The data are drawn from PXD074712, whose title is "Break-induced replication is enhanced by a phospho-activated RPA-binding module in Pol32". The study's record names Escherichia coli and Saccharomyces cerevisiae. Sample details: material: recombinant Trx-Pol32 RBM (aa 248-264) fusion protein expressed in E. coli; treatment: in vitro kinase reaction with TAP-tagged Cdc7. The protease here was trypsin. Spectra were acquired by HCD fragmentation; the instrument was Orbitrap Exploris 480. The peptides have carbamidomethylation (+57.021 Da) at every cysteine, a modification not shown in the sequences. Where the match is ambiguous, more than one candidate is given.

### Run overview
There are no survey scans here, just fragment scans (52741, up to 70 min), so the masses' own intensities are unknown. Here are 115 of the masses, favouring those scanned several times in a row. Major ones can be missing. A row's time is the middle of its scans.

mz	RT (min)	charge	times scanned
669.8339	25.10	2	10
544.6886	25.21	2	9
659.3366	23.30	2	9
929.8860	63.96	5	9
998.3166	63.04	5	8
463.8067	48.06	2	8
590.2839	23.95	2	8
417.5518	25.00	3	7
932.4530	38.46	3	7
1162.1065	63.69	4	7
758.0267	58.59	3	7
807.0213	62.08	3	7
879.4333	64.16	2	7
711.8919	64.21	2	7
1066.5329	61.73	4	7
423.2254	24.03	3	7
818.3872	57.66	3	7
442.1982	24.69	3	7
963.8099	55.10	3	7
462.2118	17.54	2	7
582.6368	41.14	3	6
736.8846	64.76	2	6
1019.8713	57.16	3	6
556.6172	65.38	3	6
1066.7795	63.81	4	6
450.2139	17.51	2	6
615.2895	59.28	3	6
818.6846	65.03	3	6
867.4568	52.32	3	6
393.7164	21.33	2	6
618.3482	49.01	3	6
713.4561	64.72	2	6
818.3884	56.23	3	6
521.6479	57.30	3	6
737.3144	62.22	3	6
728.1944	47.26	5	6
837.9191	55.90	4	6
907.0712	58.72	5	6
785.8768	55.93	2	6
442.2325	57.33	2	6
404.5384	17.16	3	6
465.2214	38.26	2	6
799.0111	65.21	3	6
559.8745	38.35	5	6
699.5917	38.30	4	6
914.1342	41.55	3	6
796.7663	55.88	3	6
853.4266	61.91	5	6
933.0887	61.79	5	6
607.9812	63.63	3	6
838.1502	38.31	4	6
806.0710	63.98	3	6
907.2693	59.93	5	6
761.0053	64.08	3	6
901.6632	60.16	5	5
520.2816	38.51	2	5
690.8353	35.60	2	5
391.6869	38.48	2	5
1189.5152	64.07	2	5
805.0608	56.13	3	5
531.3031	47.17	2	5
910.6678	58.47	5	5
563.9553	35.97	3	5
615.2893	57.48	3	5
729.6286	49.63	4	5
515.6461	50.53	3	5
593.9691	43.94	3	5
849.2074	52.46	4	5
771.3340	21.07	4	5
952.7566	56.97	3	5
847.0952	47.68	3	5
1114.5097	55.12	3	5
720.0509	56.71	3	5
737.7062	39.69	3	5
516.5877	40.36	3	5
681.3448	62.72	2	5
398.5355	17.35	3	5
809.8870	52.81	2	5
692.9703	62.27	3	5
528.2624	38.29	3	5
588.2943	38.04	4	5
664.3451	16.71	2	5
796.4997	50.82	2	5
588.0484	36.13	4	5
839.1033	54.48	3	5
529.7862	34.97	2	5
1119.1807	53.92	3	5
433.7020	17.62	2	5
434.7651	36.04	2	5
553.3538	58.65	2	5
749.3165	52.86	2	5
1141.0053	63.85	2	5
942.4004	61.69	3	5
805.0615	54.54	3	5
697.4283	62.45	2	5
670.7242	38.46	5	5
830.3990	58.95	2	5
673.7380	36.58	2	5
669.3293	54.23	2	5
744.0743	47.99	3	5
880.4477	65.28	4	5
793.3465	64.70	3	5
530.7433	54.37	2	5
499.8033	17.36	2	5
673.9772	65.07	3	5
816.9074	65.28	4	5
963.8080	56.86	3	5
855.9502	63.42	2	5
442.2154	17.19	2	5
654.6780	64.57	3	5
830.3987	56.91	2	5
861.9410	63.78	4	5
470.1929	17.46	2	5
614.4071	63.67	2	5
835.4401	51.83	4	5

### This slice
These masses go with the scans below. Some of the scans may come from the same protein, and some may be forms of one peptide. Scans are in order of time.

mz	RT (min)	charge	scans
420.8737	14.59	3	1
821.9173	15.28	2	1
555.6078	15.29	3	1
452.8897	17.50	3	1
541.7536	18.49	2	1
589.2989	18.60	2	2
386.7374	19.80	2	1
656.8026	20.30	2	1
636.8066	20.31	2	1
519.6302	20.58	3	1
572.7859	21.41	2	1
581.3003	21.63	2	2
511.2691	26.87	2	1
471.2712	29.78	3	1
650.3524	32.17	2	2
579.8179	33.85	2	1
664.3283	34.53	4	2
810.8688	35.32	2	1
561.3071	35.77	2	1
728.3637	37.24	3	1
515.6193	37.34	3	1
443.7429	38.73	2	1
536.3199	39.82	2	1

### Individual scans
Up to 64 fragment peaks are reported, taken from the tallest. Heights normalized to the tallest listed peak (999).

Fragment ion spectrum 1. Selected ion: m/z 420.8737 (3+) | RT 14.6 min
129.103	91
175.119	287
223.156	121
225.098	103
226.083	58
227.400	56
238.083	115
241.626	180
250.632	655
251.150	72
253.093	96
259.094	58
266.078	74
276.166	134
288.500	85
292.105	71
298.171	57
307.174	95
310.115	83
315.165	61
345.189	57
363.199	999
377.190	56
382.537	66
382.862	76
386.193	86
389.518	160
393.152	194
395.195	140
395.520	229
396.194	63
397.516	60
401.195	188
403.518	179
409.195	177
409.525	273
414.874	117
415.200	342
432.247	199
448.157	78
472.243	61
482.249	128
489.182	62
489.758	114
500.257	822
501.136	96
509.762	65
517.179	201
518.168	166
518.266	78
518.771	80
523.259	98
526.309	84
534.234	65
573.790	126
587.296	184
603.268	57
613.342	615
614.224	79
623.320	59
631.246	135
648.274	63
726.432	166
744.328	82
What each peak is:
  175.12 y1
  276.17 y2
  363.20 y3
  500.26 y4
  250.63 y4²⁺
  613.34 y5
  307.17 y5²⁺
  726.43 y6
  432.25 y7²⁺
  489.76 y8²⁺
  518.27 y9²⁺
  573.79 y10²⁺
  382.86 y10³⁺
  226.08 b2
  648.27 b6
  345.19 y3-H2O
  482.25 y4-H2O
  241.63 y4-H2O²⁺
  298.17 y5-H2O²⁺
  509.76 y9-NH3²⁺
  266.08 b3-NH3
  517.18 b5-H2O
  518.17 b5-NH3
  259.09 b5-H2O²⁺
  631.25 b6-NH3
  744.33 b7-NH3
  414.87 parent-H2O³⁺
  415.20 parent-NH3³⁺
  223.16 int HL-CO
  225.10 int HS
  251.15 int HL
  253.09 int DH
  310.12 int GDH
  518.77 y9²⁺ isotope
Rank 1: NQ[Ammonia-loss]GDHLLHSTR - 55% or N[Ammonia-loss]QGDHLLHSTR - 15%
Protein: Chaperone protein DnaK (dnaK, P0A6Z0), if the peptide is right

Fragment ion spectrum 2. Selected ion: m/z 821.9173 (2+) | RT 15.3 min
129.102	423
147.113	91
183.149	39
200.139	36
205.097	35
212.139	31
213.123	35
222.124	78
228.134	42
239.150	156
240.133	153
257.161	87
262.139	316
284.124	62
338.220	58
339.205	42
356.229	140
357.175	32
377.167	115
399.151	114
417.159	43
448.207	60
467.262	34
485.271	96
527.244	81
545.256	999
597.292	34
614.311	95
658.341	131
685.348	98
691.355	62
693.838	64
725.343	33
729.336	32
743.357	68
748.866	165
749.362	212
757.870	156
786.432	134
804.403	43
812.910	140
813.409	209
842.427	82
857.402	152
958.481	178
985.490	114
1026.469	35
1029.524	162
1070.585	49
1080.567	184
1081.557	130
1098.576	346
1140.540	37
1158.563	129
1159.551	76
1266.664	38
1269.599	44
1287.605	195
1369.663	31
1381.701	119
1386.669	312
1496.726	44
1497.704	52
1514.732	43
What each peak is:
  147.11 y1
  262.14 y2
  377.17 y3
  448.21 y4
  545.26 y5
  658.34 y6
  786.43 y7
  958.48 y9
  1029.52 y10
  1158.56 y11
  1287.61 y12
  1386.67 y13
  693.84 y13²⁺
  1514.73 y14
  757.87 y14²⁺
  257.16 b2
  356.23 b3
  485.27 b4
  614.31 b5
  685.35 b6
  857.40 b8
  985.49 b9
  1098.58 b10
  1266.66 b12
  1381.70 b13
  691.36 b13²⁺
  1496.73 b14
  748.87 b14²⁺
  129.10 y1-H2O
  527.24 y5-H2O
  1140.54 y11-H2O
  1269.60 y12-H2O
  1369.66 y13-NH3
  1497.70 y14-NH3
  749.36 y14-NH3²⁺
  239.15 b2-H2O
  240.13 b2-NH3
  338.22 b3-H2O
  339.21 b3-NH3
  467.26 b4-H2O
  597.29 b5-NH3
  725.34 b7-NH3
  1080.57 b10-H2O
  1081.56 b10-NH3
  1070.59 a10
  812.91 parent-H2O²⁺
  813.41 parent-NH3²⁺
  200.14 int QV-CO
  228.13 int QV
  284.12 int PAD
  357.18 int QVE
  399.15 int PADD
Rank 1: KQVEEAGDKLPADDK - 99%
Protein: Chaperone protein DnaK (dnaK, P0A6Z0)

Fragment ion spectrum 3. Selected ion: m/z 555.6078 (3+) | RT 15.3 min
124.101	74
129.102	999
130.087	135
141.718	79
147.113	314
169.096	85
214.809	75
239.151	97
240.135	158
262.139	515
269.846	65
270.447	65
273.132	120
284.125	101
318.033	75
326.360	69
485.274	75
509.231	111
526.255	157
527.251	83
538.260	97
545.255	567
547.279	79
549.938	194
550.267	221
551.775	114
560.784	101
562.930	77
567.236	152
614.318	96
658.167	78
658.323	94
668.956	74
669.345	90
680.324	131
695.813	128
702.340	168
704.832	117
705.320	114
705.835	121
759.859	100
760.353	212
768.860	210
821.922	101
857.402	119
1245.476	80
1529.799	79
Compared with scan 2, this peptide measures about 21.98 Da heavier. The peaks in common include that scan's b4, b5, b8, y1 and y2. Shifted by that mass, divided by the ion's charge: that scan's b13²⁺ to 702.34, b14²⁺ to 759.86, y5 to 567.24, y6 to 680.32, y13²⁺ to 704.83.
What each peak is:
  147.11 y1
  262.14 y2
  567.24 y5
  284.13 y5²⁺
  680.32 y6
  526.26 y10²⁺
  704.83 y13²⁺
  768.86 y14²⁺
  485.27 b4
  614.32 b5
  857.40 b8
  702.34 b13²⁺
  759.86 b14²⁺
  129.10 y1-H2O
  130.09 y1-NH3
  760.35 y14-NH3²⁺
  239.15 b2-H2O
  240.14 b2-NH3
  549.94 parent-NH3³⁺
  169.10 int PA
  550.27 parent-NH3³⁺ isotope
Rank 1: KQVEEAGDKLPADDK and a sodium ion in place of a proton (+21.982 Da), position not fixed by the fragments - 90%
Protein: Chaperone protein DnaK (dnaK, P0A6Z0)

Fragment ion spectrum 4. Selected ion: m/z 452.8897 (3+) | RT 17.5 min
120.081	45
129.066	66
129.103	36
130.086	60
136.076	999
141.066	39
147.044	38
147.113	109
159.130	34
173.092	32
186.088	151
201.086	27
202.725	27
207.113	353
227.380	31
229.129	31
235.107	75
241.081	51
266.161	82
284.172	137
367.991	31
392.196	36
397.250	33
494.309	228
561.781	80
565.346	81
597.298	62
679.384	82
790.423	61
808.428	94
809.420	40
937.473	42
What each peak is:
  147.11 y1
  284.17 y2
  494.31 y4
  565.35 y5
  679.38 y6
  808.43 y7
  937.47 y8
  561.78 y11²⁺
  597.30 y12²⁺
  235.11 b2
  129.10 y1-H2O
  130.09 y1-NH3
  266.16 y2-H2O
  790.42 y7-H2O
  207.11 a2
  129.07 int AG
  173.09 int AE-CO
  186.09 int NA
  201.09 int AE
  136.08 immonium Y
Rank 1: YAGGAEENAPLHK - 99%
Protein: Transcription-repair-coupling factor (mfd, P30958)

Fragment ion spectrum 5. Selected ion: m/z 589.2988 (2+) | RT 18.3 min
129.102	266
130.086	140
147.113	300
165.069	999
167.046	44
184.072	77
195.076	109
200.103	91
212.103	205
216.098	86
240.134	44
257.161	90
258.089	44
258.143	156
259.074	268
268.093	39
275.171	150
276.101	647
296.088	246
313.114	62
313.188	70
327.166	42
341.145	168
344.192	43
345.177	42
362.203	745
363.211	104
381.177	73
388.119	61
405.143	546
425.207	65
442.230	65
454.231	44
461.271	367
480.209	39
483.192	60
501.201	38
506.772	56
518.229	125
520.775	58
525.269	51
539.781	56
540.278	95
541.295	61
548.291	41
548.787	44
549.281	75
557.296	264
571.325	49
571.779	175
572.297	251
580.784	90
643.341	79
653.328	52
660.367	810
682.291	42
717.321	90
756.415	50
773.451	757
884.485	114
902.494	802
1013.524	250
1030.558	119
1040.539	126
What each peak is:
  147.11 y1
  275.17 y2
  362.20 y3
  461.27 y4
  660.37 y6
  773.45 y7
  902.49 y8
  1030.56 y9
  276.10 b2
  405.14 b3
  518.23 b4
  717.32 b6
  129.10 y1-H2O
  130.09 y1-NH3
  257.16 y2-H2O
  258.14 y2-NH3
  344.19 y3-H2O
  345.18 y3-NH3
  571.33 y5-H2O
  643.34 y6-NH3
  884.49 y8-H2O
  1013.52 y9-NH3
  506.77 y9-H2O²⁺
  212.10 b2-CH4SO
  258.09 b2-H2O
  259.07 b2-NH3
  341.15 b3-CH4SO
  388.12 b3-NH3
  454.23 b4-CH4SO
  501.20 b4-NH3
  525.27 b5-CH4SO
  653.33 b6-CH4SO
  557.30 parent-CH4SO²⁺
  580.78 parent-NH3²⁺
  200.10 int AQ
  216.10 int SQ
  313.19 int LAQ
  442.23 int QELA
Rank 1: M[Oxidation]QELAQVSQK - 99%
Protein: Chaperone protein DnaK (dnaK, P0A6Z0)

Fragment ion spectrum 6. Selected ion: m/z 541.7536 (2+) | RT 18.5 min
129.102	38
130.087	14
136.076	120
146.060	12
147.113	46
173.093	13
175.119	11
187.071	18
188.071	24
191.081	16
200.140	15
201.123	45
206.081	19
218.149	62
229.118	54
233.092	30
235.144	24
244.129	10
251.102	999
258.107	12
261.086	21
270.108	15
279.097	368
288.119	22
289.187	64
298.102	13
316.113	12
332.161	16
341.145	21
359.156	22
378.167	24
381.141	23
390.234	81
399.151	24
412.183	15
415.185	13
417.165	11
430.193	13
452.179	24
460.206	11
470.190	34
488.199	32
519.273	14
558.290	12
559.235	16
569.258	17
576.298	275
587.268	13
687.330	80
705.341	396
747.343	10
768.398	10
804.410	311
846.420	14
What each peak is:
  147.11 y1
  218.15 y2
  289.19 y3
  390.23 y4
  519.27 y5
  576.30 y6
  705.34 y7
  804.41 y8
  279.10 b2
  378.17 b3
  129.10 y1-H2O
  130.09 y1-NH3
  200.14 y2-H2O
  201.12 y2-NH3
  558.29 y6-H2O
  687.33 y7-H2O
  261.09 b2-H2O
  251.10 a2
  173.09 int TA
  187.07 int EG
  229.12 int VE
  244.13 int TAA
  270.11 int GET-H2O
  288.12 int GET
  298.10 int EGE-H2O
  316.11 int EGE
  359.16 int GETA
  415.19 int VEGE
  136.08 immonium Y
Rank 1: DYVEGETAAK - 99%
Protein: Bifunctional aldehyde-alcohol dehydrogenase AdhE (adhE, P0A9Q8)

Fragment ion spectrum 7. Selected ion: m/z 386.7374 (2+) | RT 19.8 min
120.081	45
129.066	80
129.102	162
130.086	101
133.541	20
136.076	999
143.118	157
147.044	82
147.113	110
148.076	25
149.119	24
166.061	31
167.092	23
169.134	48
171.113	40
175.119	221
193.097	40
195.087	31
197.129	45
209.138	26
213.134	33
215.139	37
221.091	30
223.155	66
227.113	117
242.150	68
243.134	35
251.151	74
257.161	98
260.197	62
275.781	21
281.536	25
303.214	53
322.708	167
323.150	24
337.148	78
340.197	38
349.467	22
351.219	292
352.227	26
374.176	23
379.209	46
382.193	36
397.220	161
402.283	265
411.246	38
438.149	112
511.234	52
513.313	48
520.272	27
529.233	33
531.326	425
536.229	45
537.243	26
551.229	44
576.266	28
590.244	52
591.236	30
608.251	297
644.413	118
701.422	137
What each peak is:
  175.12 y1
  303.21 y2
  402.28 y3
  531.33 y4
  644.41 y5
  322.71 y5²⁺
  351.22 y6²⁺
  129.07 b2
  242.15 b3
  513.31 y4-H2O
  257.16 y4-H2O²⁺
Rank 1: AGLEVKR - 99%
Protein: Chaperone protein DnaK (dnaK, P0A6Z0)

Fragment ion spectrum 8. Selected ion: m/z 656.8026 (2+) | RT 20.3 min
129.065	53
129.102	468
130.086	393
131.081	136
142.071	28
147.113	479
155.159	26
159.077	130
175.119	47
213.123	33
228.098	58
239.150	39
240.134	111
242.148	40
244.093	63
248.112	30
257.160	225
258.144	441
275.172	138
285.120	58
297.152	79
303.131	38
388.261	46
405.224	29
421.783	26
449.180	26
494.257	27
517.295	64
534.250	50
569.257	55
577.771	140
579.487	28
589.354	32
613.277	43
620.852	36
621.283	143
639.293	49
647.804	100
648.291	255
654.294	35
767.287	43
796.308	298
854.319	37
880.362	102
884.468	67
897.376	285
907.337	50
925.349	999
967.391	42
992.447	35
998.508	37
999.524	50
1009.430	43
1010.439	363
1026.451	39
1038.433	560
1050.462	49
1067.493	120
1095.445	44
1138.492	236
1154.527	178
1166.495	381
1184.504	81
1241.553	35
What each peak is:
  147.11 y1
  275.17 y2
  388.26 y3
  517.30 y4
  654.29 y5
  897.38 y7
  1067.49 y9
  534.25 y9²⁺
  1154.53 y10
  577.77 y10²⁺
  1241.55 y11
  621.28 y11²⁺
  159.08 b2
  303.13 b4
  796.31 b8
  925.35 b9
  1038.43 b10
  1166.50 b11
  129.10 y1-H2O
  130.09 y1-NH3
  257.16 y2-H2O
  258.14 y2-NH3
  880.36 y7-NH3
  992.45 y8-H2O
  1050.46 y9-NH3
  569.26 y10-NH3²⁺
  228.10 b3-H2O
  285.12 b4-H2O
  907.34 b9-H2O
  131.08 a2
  1010.44 a10
  1138.49 a11
  647.80 parent-H2O²⁺
  648.29 parent-NH3²⁺
  242.15 int IQ
  244.09 int NE
Rank 1: ASSGLNEDEIQK, carrying a sodium ion in place of a proton (+21.982 Da) at an undetermined site - 90%
Protein: Chaperone protein DnaK (dnaK, P0A6Z0)

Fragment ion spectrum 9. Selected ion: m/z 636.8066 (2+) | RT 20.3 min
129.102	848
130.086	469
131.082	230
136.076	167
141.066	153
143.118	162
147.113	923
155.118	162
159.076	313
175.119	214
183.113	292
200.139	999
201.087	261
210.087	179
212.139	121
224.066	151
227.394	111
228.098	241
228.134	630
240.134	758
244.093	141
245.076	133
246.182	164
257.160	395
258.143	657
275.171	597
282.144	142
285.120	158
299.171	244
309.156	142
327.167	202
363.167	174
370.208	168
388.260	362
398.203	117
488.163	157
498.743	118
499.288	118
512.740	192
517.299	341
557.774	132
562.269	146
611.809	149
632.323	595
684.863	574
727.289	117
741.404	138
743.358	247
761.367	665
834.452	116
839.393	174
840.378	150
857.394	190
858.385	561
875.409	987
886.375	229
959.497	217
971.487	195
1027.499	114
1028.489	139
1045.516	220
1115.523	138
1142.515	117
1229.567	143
Compared with scan 8, this peptide measures about 39.99 Da lighter. Shared peaks include that scan's b2, y1, y2 and y4. Moved by the same mass, divided by the ion's charge: scan 8's y10²⁺ to 557.77.
What each peak is:
  147.11 y1
  275.17 y2
  517.30 y4
  632.32 y5
  761.37 y6
  875.41 y7
  1045.52 y9
  557.77 y10²⁺
  159.08 b2
  228.10 b3
  285.12 b4
  398.20 b5
  129.10 y1-H2O
  130.09 y1-NH3
  257.16 y2-H2O
  258.14 y2-NH3
  499.29 y4-H2O
  743.36 y6-H2O
  857.39 y7-H2O
  858.39 y7-NH3
  1027.50 y9-H2O
  1028.49 y9-NH3
  141.07 b2-H2O
  210.09 b3-H2O
  131.08 a2
  370.21 a5
  200.14 int LN-CO
  228.13 int LN
  240.13 int S[Dehydrated]GL
  244.09 int NE
  245.08 int ED
  327.17 int SS[Dehydrated]GL
  488.16 int NEDE
Rank 1: ASS[Dehydrated]GLNEDEIQK - 85%
Protein: Chaperone protein DnaK (dnaK, P0A6Z0)

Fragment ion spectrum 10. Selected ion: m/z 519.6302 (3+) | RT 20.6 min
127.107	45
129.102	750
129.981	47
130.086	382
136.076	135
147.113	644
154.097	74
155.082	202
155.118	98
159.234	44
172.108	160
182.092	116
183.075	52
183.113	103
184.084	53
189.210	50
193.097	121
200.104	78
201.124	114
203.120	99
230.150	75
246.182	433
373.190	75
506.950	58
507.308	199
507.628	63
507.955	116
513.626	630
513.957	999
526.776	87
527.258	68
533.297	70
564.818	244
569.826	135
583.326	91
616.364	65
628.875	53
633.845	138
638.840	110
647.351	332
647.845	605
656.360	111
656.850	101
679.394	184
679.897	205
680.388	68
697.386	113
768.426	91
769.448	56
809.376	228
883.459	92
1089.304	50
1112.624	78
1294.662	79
What each peak is:
  147.11 y1
  246.18 y2
  616.36 y6
  507.31 y10²⁺
  564.82 y11²⁺
  628.88 y12²⁺
  679.39 y13²⁺
  200.10 b2
  656.36 b13²⁺
  129.10 y1-H2O
  130.09 y1-NH3
  182.09 b2-H2O
  183.08 b2-NH3
  526.78 b11-NH3²⁺
  583.33 b12-NH3²⁺
  1294.66 b13-NH3
  647.35 b13-H2O²⁺
  647.85 b13-NH3²⁺
  697.39 b14-NH3²⁺
  172.11 a2
  513.63 parent-H2O³⁺
  513.96 parent-NH3³⁺
  230.15 int TK
  679.90 y13²⁺ isotope
Rank 1: QATKDAGRIAGLEVK - 99%
Protein: Chaperone protein DnaK (dnaK, P0A6Z0)

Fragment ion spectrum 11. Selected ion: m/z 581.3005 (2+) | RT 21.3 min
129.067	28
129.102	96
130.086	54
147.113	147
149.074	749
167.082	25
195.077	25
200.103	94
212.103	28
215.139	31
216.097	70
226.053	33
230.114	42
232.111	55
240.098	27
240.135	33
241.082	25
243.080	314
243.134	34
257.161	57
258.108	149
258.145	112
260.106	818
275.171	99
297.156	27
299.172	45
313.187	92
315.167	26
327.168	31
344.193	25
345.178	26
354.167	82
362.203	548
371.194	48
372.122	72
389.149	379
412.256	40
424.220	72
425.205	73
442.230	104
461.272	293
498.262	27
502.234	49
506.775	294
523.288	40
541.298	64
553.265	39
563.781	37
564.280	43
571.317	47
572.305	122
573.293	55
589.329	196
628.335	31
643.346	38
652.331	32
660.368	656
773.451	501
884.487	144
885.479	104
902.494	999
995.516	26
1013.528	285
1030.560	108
Compared with scan 5, the neutral mass is about 16.00 Da lighter. Shared peaks include that scan's y1, y2, y3, y4, y6, y7, y8 and y9. Shifted by that mass: that scan's b2 to 260.11, b3 to 389.15, b4 to 502.23.
What each peak is:
  147.11 y1
  275.17 y2
  362.20 y3
  461.27 y4
  589.33 y5
  660.37 y6
  773.45 y7
  902.49 y8
  1030.56 y9
  260.11 b2
  389.15 b3
  502.23 b4
  129.10 y1-H2O
  130.09 y1-NH3
  257.16 y2-H2O
  258.15 y2-NH3
  344.19 y3-H2O
  345.18 y3-NH3
  571.32 y5-H2O
  643.35 y6-NH3
  884.49 y8-H2O
  1013.53 y9-NH3
  506.78 y9-H2O²⁺
  243.08 b2-NH3
  372.12 b3-NH3
  232.11 a2
  200.10 int AQ
  215.14 int EL-CO
  216.10 int SQ
  230.11 int QE-CO
  240.10 int QE-H2O
  243.13 int EL
  258.11 int QE
  297.16 int QVS-H2O
  299.17 int AQV
  313.19 int LAQ
  315.17 int QVS
  371.19 int QEL
  412.26 int LAQV
  442.23 int QELA
Rank 1: MQELAQVSQK - 99%
Protein: Chaperone protein DnaK (dnaK, P0A6Z0)

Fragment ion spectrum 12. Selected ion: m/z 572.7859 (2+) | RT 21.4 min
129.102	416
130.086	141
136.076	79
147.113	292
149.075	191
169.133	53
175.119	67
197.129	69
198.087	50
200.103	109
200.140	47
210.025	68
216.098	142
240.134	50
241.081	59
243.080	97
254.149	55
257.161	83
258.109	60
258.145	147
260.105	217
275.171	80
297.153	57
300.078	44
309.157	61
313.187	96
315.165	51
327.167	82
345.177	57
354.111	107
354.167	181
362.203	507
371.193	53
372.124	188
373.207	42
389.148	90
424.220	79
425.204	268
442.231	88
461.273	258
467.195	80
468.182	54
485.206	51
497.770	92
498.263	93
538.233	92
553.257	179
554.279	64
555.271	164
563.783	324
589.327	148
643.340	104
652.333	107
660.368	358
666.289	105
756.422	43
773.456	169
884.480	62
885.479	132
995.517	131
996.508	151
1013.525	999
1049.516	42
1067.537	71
What each peak is: none
Rank 1: no confident match

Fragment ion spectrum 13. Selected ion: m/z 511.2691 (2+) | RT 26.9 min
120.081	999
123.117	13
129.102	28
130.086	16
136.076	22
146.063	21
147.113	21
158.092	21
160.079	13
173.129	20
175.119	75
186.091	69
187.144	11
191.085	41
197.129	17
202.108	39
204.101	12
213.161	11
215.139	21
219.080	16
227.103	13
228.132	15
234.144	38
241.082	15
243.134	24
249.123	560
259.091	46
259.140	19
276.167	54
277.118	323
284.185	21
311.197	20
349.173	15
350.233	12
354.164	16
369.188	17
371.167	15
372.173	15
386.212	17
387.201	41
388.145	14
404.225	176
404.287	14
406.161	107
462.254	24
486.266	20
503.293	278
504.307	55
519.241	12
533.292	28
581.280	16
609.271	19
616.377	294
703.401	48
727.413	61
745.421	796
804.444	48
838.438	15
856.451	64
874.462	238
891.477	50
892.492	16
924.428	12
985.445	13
What each peak is:
  175.12 y1
  276.17 y2
  404.23 y3
  503.29 y4
  616.38 y5
  745.42 y6
  874.46 y7
  277.12 b2
  406.16 b3
  519.24 b4
  158.09 y1-NH3
  259.14 y2-NH3
  386.21 y3-H2O
  387.20 y3-NH3
  486.27 y4-NH3
  727.41 y6-H2O
  856.45 y7-H2O
  249.12 a2
  213.16 int LV
  215.14 int EL-CO
  241.08 int EE-H2O
  243.13 int EL
  259.09 int EE
  120.08 immonium F
Rank 1: FEELVQTR - 99%
Protein: Chaperone protein DnaK (dnaK, P0A6Z0)
Likely co-fragmented peptide: MSTGLALDSK (2+, m/z 511.76): y1 147.11, b2 219.08, y2 234.14, y3 349.17, y4 462.25, y5 533.29, y7 703.40, y8 804.44, y9 891.48

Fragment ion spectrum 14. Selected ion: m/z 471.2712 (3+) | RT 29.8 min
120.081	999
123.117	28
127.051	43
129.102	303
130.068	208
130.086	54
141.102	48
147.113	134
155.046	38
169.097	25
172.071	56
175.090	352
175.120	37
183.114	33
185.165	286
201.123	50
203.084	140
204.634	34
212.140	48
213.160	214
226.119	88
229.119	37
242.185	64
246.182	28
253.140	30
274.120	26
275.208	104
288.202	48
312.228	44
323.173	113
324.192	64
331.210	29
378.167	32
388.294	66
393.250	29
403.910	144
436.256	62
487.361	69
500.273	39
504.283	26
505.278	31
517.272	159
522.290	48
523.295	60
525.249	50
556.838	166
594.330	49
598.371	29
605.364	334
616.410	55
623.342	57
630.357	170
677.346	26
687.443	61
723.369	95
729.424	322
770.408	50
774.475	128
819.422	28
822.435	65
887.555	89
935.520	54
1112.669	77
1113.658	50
What each peak is:
  147.11 y1
  275.21 y2
  388.29 y3
  487.36 y4
  616.41 y5
  687.44 y6
  774.48 y7
  887.56 y8
  1112.67 y10
  556.84 y10²⁺
  605.36 y11²⁺
  403.91 y11³⁺
  203.08 b2
  525.25 b5
  129.10 y1-H2O
  130.09 y1-NH3
  175.09 a2
  323.17 int PPQ
  436.26 int PPQI
  594.33 int PPQISA
Rank 1: MAPPQISAEVLKK - 99%
Protein: Chaperone protein DnaK (dnaK, P0A6Z0)

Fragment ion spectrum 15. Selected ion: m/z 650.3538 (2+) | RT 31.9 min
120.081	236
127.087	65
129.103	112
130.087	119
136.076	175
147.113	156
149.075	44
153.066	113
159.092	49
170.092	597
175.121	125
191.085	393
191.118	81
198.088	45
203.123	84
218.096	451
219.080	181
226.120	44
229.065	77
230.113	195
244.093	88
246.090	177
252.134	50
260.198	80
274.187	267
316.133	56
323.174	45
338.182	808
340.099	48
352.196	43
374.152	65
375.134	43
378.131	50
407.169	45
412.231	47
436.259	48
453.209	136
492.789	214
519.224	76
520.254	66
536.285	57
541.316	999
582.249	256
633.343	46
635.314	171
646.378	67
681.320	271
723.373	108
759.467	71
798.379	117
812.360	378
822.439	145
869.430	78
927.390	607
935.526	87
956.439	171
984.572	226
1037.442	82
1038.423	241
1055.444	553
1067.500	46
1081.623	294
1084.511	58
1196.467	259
What each peak is:
  147.11 y1
  260.20 y2
  646.38 y6
  759.47 y7
  984.57 y9
  492.79 y9²⁺
  1081.62 y10
  541.32 y10²⁺
  219.08 b2
  316.13 b3
  129.10 y1-H2O
  130.09 y1-NH3
  252.13 b3-CH4SO
  191.09 a2
  323.17 int PPQ
  436.26 int PPQI
Rank 1: M[Oxidation]APPQISAEVLK - 99%
Protein: Chaperone protein DnaK (dnaK, P0A6Z0)
Likely co-fragmented peptide: NMQDMVEDYR (2+, m/z 650.77): y1 175.12, b2 246.09, y2 338.18, b3 374.15, y3 453.21, y4 582.25, y5 681.32, y6 812.36, y7 927.39, y8 1055.44

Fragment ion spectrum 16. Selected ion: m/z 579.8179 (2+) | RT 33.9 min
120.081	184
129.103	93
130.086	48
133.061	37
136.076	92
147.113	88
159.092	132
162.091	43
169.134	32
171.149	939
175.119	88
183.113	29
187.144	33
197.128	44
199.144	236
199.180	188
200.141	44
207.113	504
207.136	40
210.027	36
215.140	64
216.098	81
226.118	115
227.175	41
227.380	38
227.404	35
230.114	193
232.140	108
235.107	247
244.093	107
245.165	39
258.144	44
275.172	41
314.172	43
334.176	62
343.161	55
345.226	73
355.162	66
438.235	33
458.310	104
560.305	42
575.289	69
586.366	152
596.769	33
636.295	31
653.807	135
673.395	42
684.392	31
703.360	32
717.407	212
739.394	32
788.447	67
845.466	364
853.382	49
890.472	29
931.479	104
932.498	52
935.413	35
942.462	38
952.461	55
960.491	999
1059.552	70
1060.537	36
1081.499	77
What each peak is:
  175.12 y1
  232.14 y2
  345.23 y3
  458.31 y4
  586.37 y5
  717.41 y6
  788.45 y7
  845.47 y8
  960.49 y9
  1059.55 y10
  199.14 b2
  314.17 b3
  171.15 a2
  199.18 int II-CO
  227.18 int II
  244.09 int DGA
  343.16 int VDGA
Rank 1: VVDGAMQIIGR - 99%
Protein: Exopolyphosphatase (ppx, P0AFL8)

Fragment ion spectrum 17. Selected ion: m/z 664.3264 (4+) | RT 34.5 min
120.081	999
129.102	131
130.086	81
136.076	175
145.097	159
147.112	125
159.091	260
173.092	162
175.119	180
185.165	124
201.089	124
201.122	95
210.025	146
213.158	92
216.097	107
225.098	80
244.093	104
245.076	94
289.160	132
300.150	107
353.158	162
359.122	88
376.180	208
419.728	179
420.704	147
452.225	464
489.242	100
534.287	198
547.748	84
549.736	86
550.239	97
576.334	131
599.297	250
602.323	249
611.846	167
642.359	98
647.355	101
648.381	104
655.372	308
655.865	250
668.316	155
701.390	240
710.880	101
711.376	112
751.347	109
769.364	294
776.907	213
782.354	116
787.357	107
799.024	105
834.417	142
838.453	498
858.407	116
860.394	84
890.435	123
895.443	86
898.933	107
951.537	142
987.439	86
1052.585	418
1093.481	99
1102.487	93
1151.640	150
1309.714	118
What each peak is:
  175.12 y1
  489.24 y4
  602.32 y5
  701.39 y6
  838.45 y7
  419.73 y7²⁺
  951.54 y8
  1052.59 y9
  1151.64 y10
  576.33 y10²⁺
  611.85 y11²⁺
  1309.71 y12
  655.37 y12²⁺
  776.91 y14²⁺
  834.42 y15²⁺
  898.93 y16²⁺
  225.10 b2
  353.16 b3
  452.23 b4
  599.30 b5
  300.15 b5²⁺
  858.41 b8
  987.44 b9
  1102.49 b10
  710.88 y13-NH3²⁺
  890.44 y16-NH3²⁺
  668.32 b6-H2O
  769.36 b7-H2O
  420.70 b8-H2O²⁺
  145.10 int TA-CO
  173.09 int TA
  185.17 int VL-CO
  201.09 int AE
  201.12 int VT
  213.16 int VL
  216.10 int SQ
  244.09 int N[Deamidated]Q
  245.08 int ED
  120.08 immonium F
  711.38 y13-NH3²⁺ isotope
Rank 1: HSQVFSTAEDN[Deamidated]QSAVTIHVLQGER - 90% or HSQVFSTAEDNQ[Deamidated]SAVTIHVLQGER - 5%
Protein: Chaperone protein DnaK (dnaK, P0A6Z0)

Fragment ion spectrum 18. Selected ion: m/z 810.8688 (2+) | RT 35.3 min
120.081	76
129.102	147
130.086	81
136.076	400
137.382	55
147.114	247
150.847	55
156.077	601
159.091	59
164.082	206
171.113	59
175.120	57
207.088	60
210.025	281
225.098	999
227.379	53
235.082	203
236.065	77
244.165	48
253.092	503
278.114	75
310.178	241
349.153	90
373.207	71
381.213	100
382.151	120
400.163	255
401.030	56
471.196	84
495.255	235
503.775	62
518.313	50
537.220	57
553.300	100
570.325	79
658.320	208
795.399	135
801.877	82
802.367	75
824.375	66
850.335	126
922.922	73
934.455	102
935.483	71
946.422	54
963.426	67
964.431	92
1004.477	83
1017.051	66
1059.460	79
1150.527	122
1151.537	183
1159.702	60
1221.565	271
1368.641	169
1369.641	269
What each peak is:
  147.11 y1
  310.18 y2
  381.21 y3
  495.26 y4
  658.32 y5
  934.46 y7
  1150.53 y9
  1221.57 y10
  1368.64 y11
  253.09 b2
  400.16 b3
  471.20 b4
  850.34 b7
  963.43 b8
  129.10 y1-H2O
  130.09 y1-NH3
  235.08 b2-H2O
  236.07 b2-NH3
  382.15 b3-H2O
  225.10 a2
  801.88 parent-H2O²⁺
  802.37 parent-NH3²⁺
  278.11 int YN
  349.15 int YNA
  120.08 immonium F
  136.08 immonium Y
  1369.64 y11 isotope
Rank 1: N[Deamidated]HFASEYIYNAYK - 98%
Protein: Bifunctional aldehyde-alcohol dehydrogenase AdhE (adhE, P0A9Q8)

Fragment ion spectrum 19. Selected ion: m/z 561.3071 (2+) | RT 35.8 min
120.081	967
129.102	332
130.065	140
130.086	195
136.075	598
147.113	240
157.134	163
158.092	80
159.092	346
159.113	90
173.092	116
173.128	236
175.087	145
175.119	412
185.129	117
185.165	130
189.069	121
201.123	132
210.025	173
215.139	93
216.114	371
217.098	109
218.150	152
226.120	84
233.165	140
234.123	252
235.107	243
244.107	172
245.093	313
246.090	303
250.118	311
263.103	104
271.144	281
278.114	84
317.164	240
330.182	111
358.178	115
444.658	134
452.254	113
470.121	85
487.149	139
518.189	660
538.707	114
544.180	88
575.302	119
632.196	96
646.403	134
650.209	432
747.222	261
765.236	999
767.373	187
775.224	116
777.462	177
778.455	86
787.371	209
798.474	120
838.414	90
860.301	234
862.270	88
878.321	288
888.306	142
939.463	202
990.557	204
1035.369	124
What each peak is:
  147.11 y1
  218.15 y2
  646.40 y6
  777.46 y7
  990.56 y10
  189.07 b2
  246.09 b3
  129.10 y1-H2O
  130.09 y1-NH3
  201.12 y2-NH3
Rank 1: MGGVMTTLIAK - 90%
Protein: Chaperone protein DnaK (dnaK, P0A6Z0)

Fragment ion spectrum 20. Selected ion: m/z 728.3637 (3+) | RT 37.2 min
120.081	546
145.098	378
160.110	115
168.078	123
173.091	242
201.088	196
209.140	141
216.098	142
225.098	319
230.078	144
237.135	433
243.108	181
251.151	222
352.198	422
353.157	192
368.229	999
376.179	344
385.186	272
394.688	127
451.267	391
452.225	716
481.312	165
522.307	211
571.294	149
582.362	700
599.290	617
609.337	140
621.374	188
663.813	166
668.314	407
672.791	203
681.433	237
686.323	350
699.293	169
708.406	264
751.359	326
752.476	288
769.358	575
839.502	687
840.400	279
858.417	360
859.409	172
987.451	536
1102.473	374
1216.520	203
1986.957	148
Compared with scan 17, the neutral mass is about 471.21 Da lighter. Shared peaks include scan 17's b2, b3, b4, b5, b8, b9 and b10.
What each peak is:
  368.23 y3
  481.31 y4
  582.36 y5
  681.43 y6
  752.48 y7
  839.50 y8
  225.10 b2
  353.16 b3
  452.23 b4
  599.29 b5
  686.32 b6
  858.42 b8
  987.45 b9
  1102.47 b10
  1216.52 b11
  672.79 b12²⁺
  168.08 b3-H2O²⁺
  668.31 b6-H2O
  769.36 b7-H2O
  385.19 b7-H2O²⁺
  840.40 b8-H2O
  571.29 a5
  145.10 int TA-CO
  173.09 int TA
  201.09 int AE
  209.14 int HV-CO
  216.10 int SQ
  230.08 int DN
  237.14 int HV
  243.11 int NQ
  251.15 int IH
  352.20 int TIH
  451.27 int VTIH
  120.08 immonium F
Rank 1: HSQVFSTAEDNQSAVTIHVL - 99%
Protein: Chaperone protein DnaK (dnaK, P0A6Z0)

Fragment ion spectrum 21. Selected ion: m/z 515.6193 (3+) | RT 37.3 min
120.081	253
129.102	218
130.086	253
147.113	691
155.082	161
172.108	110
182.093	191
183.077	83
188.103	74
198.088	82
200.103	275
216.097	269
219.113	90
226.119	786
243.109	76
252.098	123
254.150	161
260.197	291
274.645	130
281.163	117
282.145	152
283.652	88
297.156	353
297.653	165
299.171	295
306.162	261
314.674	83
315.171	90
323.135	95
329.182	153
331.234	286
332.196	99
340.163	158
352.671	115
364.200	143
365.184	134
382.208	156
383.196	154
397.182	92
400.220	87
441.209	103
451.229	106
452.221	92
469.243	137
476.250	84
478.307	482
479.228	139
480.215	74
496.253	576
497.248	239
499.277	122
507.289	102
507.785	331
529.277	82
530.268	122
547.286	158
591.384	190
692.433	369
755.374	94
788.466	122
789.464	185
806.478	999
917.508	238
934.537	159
What each peak is:
  147.11 y1
  260.20 y2
  331.23 y3
  478.31 y4
  591.38 y5
  692.43 y6
  806.48 y7
  934.54 y8
  200.10 b2
  299.17 b3
  400.22 b4
  129.10 y1-H2O
  130.09 y1-NH3
  788.47 y7-H2O
  917.51 y8-NH3
  507.29 y9-H2O²⁺
  507.79 y9-NH3²⁺
  182.09 b2-H2O
  183.08 b2-NH3
  281.16 b3-H2O
  282.15 b3-NH3
  382.21 b4-H2O
  383.20 b4-NH3
  496.25 b5-H2O
  172.11 a2
  188.10 int TN-CO
  198.09 int TN-H2O
  216.10 int TN
  219.11 int FA
  226.12 int PQ
  243.11 int QN
  329.18 int NTL
  332.20 int LFA
  340.16 int NPQ
  441.21 int TNPQ
  476.25 int NTLF
  120.08 immonium F
Rank 1: QAVTNPQNTLFAIK - 99%
Protein: Chaperone protein DnaK (dnaK, P0A6Z0)

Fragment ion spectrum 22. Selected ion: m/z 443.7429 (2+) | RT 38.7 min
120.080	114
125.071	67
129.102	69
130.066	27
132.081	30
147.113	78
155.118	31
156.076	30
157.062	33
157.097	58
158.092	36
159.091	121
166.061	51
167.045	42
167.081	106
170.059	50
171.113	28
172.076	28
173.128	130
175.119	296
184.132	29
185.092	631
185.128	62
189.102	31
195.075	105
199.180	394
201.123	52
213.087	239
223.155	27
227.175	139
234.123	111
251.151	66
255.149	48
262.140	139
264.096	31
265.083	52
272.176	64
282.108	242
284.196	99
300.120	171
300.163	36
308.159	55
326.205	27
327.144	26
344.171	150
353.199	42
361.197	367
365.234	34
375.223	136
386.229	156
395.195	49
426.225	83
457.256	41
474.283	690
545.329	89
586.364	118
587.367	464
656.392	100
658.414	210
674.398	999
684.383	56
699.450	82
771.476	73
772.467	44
What each peak is:
  175.12 y1
  361.20 y2
  474.28 y3
  587.37 y4
  674.40 y5
  386.23 y6²⁺
  213.09 b2
  300.12 b3
  158.09 y1-NH3
  344.17 y2-NH3
  457.26 y3-NH3
  656.39 y5-H2O
  195.08 b2-H2O
  282.11 b3-H2O
  395.20 b4-H2O
  185.09 a2
  173.13 int SL-CO
  199.18 int LI-CO
  201.12 int SL
  227.18 int LI
  159.09 immonium W
Rank 1: DPSLIWR - 99%
Protein: Anaerobic ribonucleoside-triphosphate reductase-activating protein (nrdG, P0A9N9)

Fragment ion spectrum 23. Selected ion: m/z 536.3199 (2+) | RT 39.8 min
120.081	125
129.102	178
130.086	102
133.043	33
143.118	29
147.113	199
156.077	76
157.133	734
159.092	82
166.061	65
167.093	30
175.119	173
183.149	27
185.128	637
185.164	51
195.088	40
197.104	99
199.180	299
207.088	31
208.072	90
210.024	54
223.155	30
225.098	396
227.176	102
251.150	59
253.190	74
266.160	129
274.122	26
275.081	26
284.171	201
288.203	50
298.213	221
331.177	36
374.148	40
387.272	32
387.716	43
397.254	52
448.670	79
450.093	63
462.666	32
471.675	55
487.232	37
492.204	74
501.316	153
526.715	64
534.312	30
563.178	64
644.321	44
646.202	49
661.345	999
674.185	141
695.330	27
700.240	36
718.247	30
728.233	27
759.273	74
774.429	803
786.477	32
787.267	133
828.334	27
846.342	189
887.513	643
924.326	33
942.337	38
What each peak is:
  175.12 y1
  288.20 y2
  387.27 y3
  501.32 y4
  661.35 y5
  331.18 y5²⁺
  774.43 y6
  387.72 y6²⁺
  887.51 y7
  185.13 b2
  298.21 b3
  644.32 y5-NH3
  157.13 a2
  199.18 int LL-CO
  227.18 int LL
  274.12 int IC
  275.08 int CN
  374.15 int CNV
  487.23 int ICNV
  133.04 immonium C(cam)
Rank 1: ALLICNVIR - 99%
Protein: Bifunctional aldehyde-alcohol dehydrogenase AdhE (adhE, P0A9Q8)

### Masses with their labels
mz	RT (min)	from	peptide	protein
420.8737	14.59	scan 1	NQ[Ammonia-loss]GDHLLHSTR (uncertain)	dnaK, if the peptide is right
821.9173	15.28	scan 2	KQVEEAGDKLPADDK	dnaK
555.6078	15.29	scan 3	KQVEEAGDKLPADDK plus a sodium ion in place of a proton (+21.982 Da), site not determined	dnaK
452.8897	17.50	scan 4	YAGGAEENAPLHK	mfd
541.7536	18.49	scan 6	DYVEGETAAK	adhE
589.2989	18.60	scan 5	M[Oxidation]QELAQVSQK	dnaK
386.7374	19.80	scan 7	AGLEVKR	dnaK
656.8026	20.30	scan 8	ASSGLNEDEIQK, carrying a sodium ion in place of a proton (+21.982 Da) at an undetermined site	dnaK
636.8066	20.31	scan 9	ASS[Dehydrated]GLNEDEIQK	dnaK
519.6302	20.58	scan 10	QATKDAGRIAGLEVK	dnaK
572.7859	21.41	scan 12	unknown	-
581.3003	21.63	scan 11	MQELAQVSQK	dnaK
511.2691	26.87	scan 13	FEELVQTR	dnaK
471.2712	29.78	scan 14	MAPPQISAEVLKK	dnaK
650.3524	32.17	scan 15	M[Oxidation]APPQISAEVLK	dnaK
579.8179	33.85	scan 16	VVDGAMQIIGR	ppx
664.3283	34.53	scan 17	HSQVFSTAEDN[Deamidated]QSAVTIHVLQGER (site uncertain)	dnaK
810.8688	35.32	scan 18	N[Deamidated]HFASEYIYNAYK	adhE
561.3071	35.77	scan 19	MGGVMTTLIAK	dnaK
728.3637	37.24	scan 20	HSQVFSTAEDNQSAVTIHVL	dnaK
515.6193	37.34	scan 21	QAVTNPQNTLFAIK	dnaK
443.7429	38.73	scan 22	DPSLIWR	nrdG
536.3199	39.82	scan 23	ALLICNVIR	adhE

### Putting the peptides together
- Scans 2, 3, 5, 7, 8, 9, 10, 11, 13, 14, 15, 17, 19, 20 and 21: 12 peptides of Chaperone protein DnaK (dnaK, P0A6Z0). These scans cover residues 57-70, 110-122, 152-167, 404-414, 422-445, 503-514, 529-536, 548-562 and 588-597 of its 638 residues. Scan 1 may belong here too.
- Scans 6, 18 and 23: 3 peptides of Bifunctional aldehyde-alcohol dehydrogenase AdhE (adhE, P0A9Q8). These scans cover residues 69-81, 742-750 and 866-875 of its 891 residues.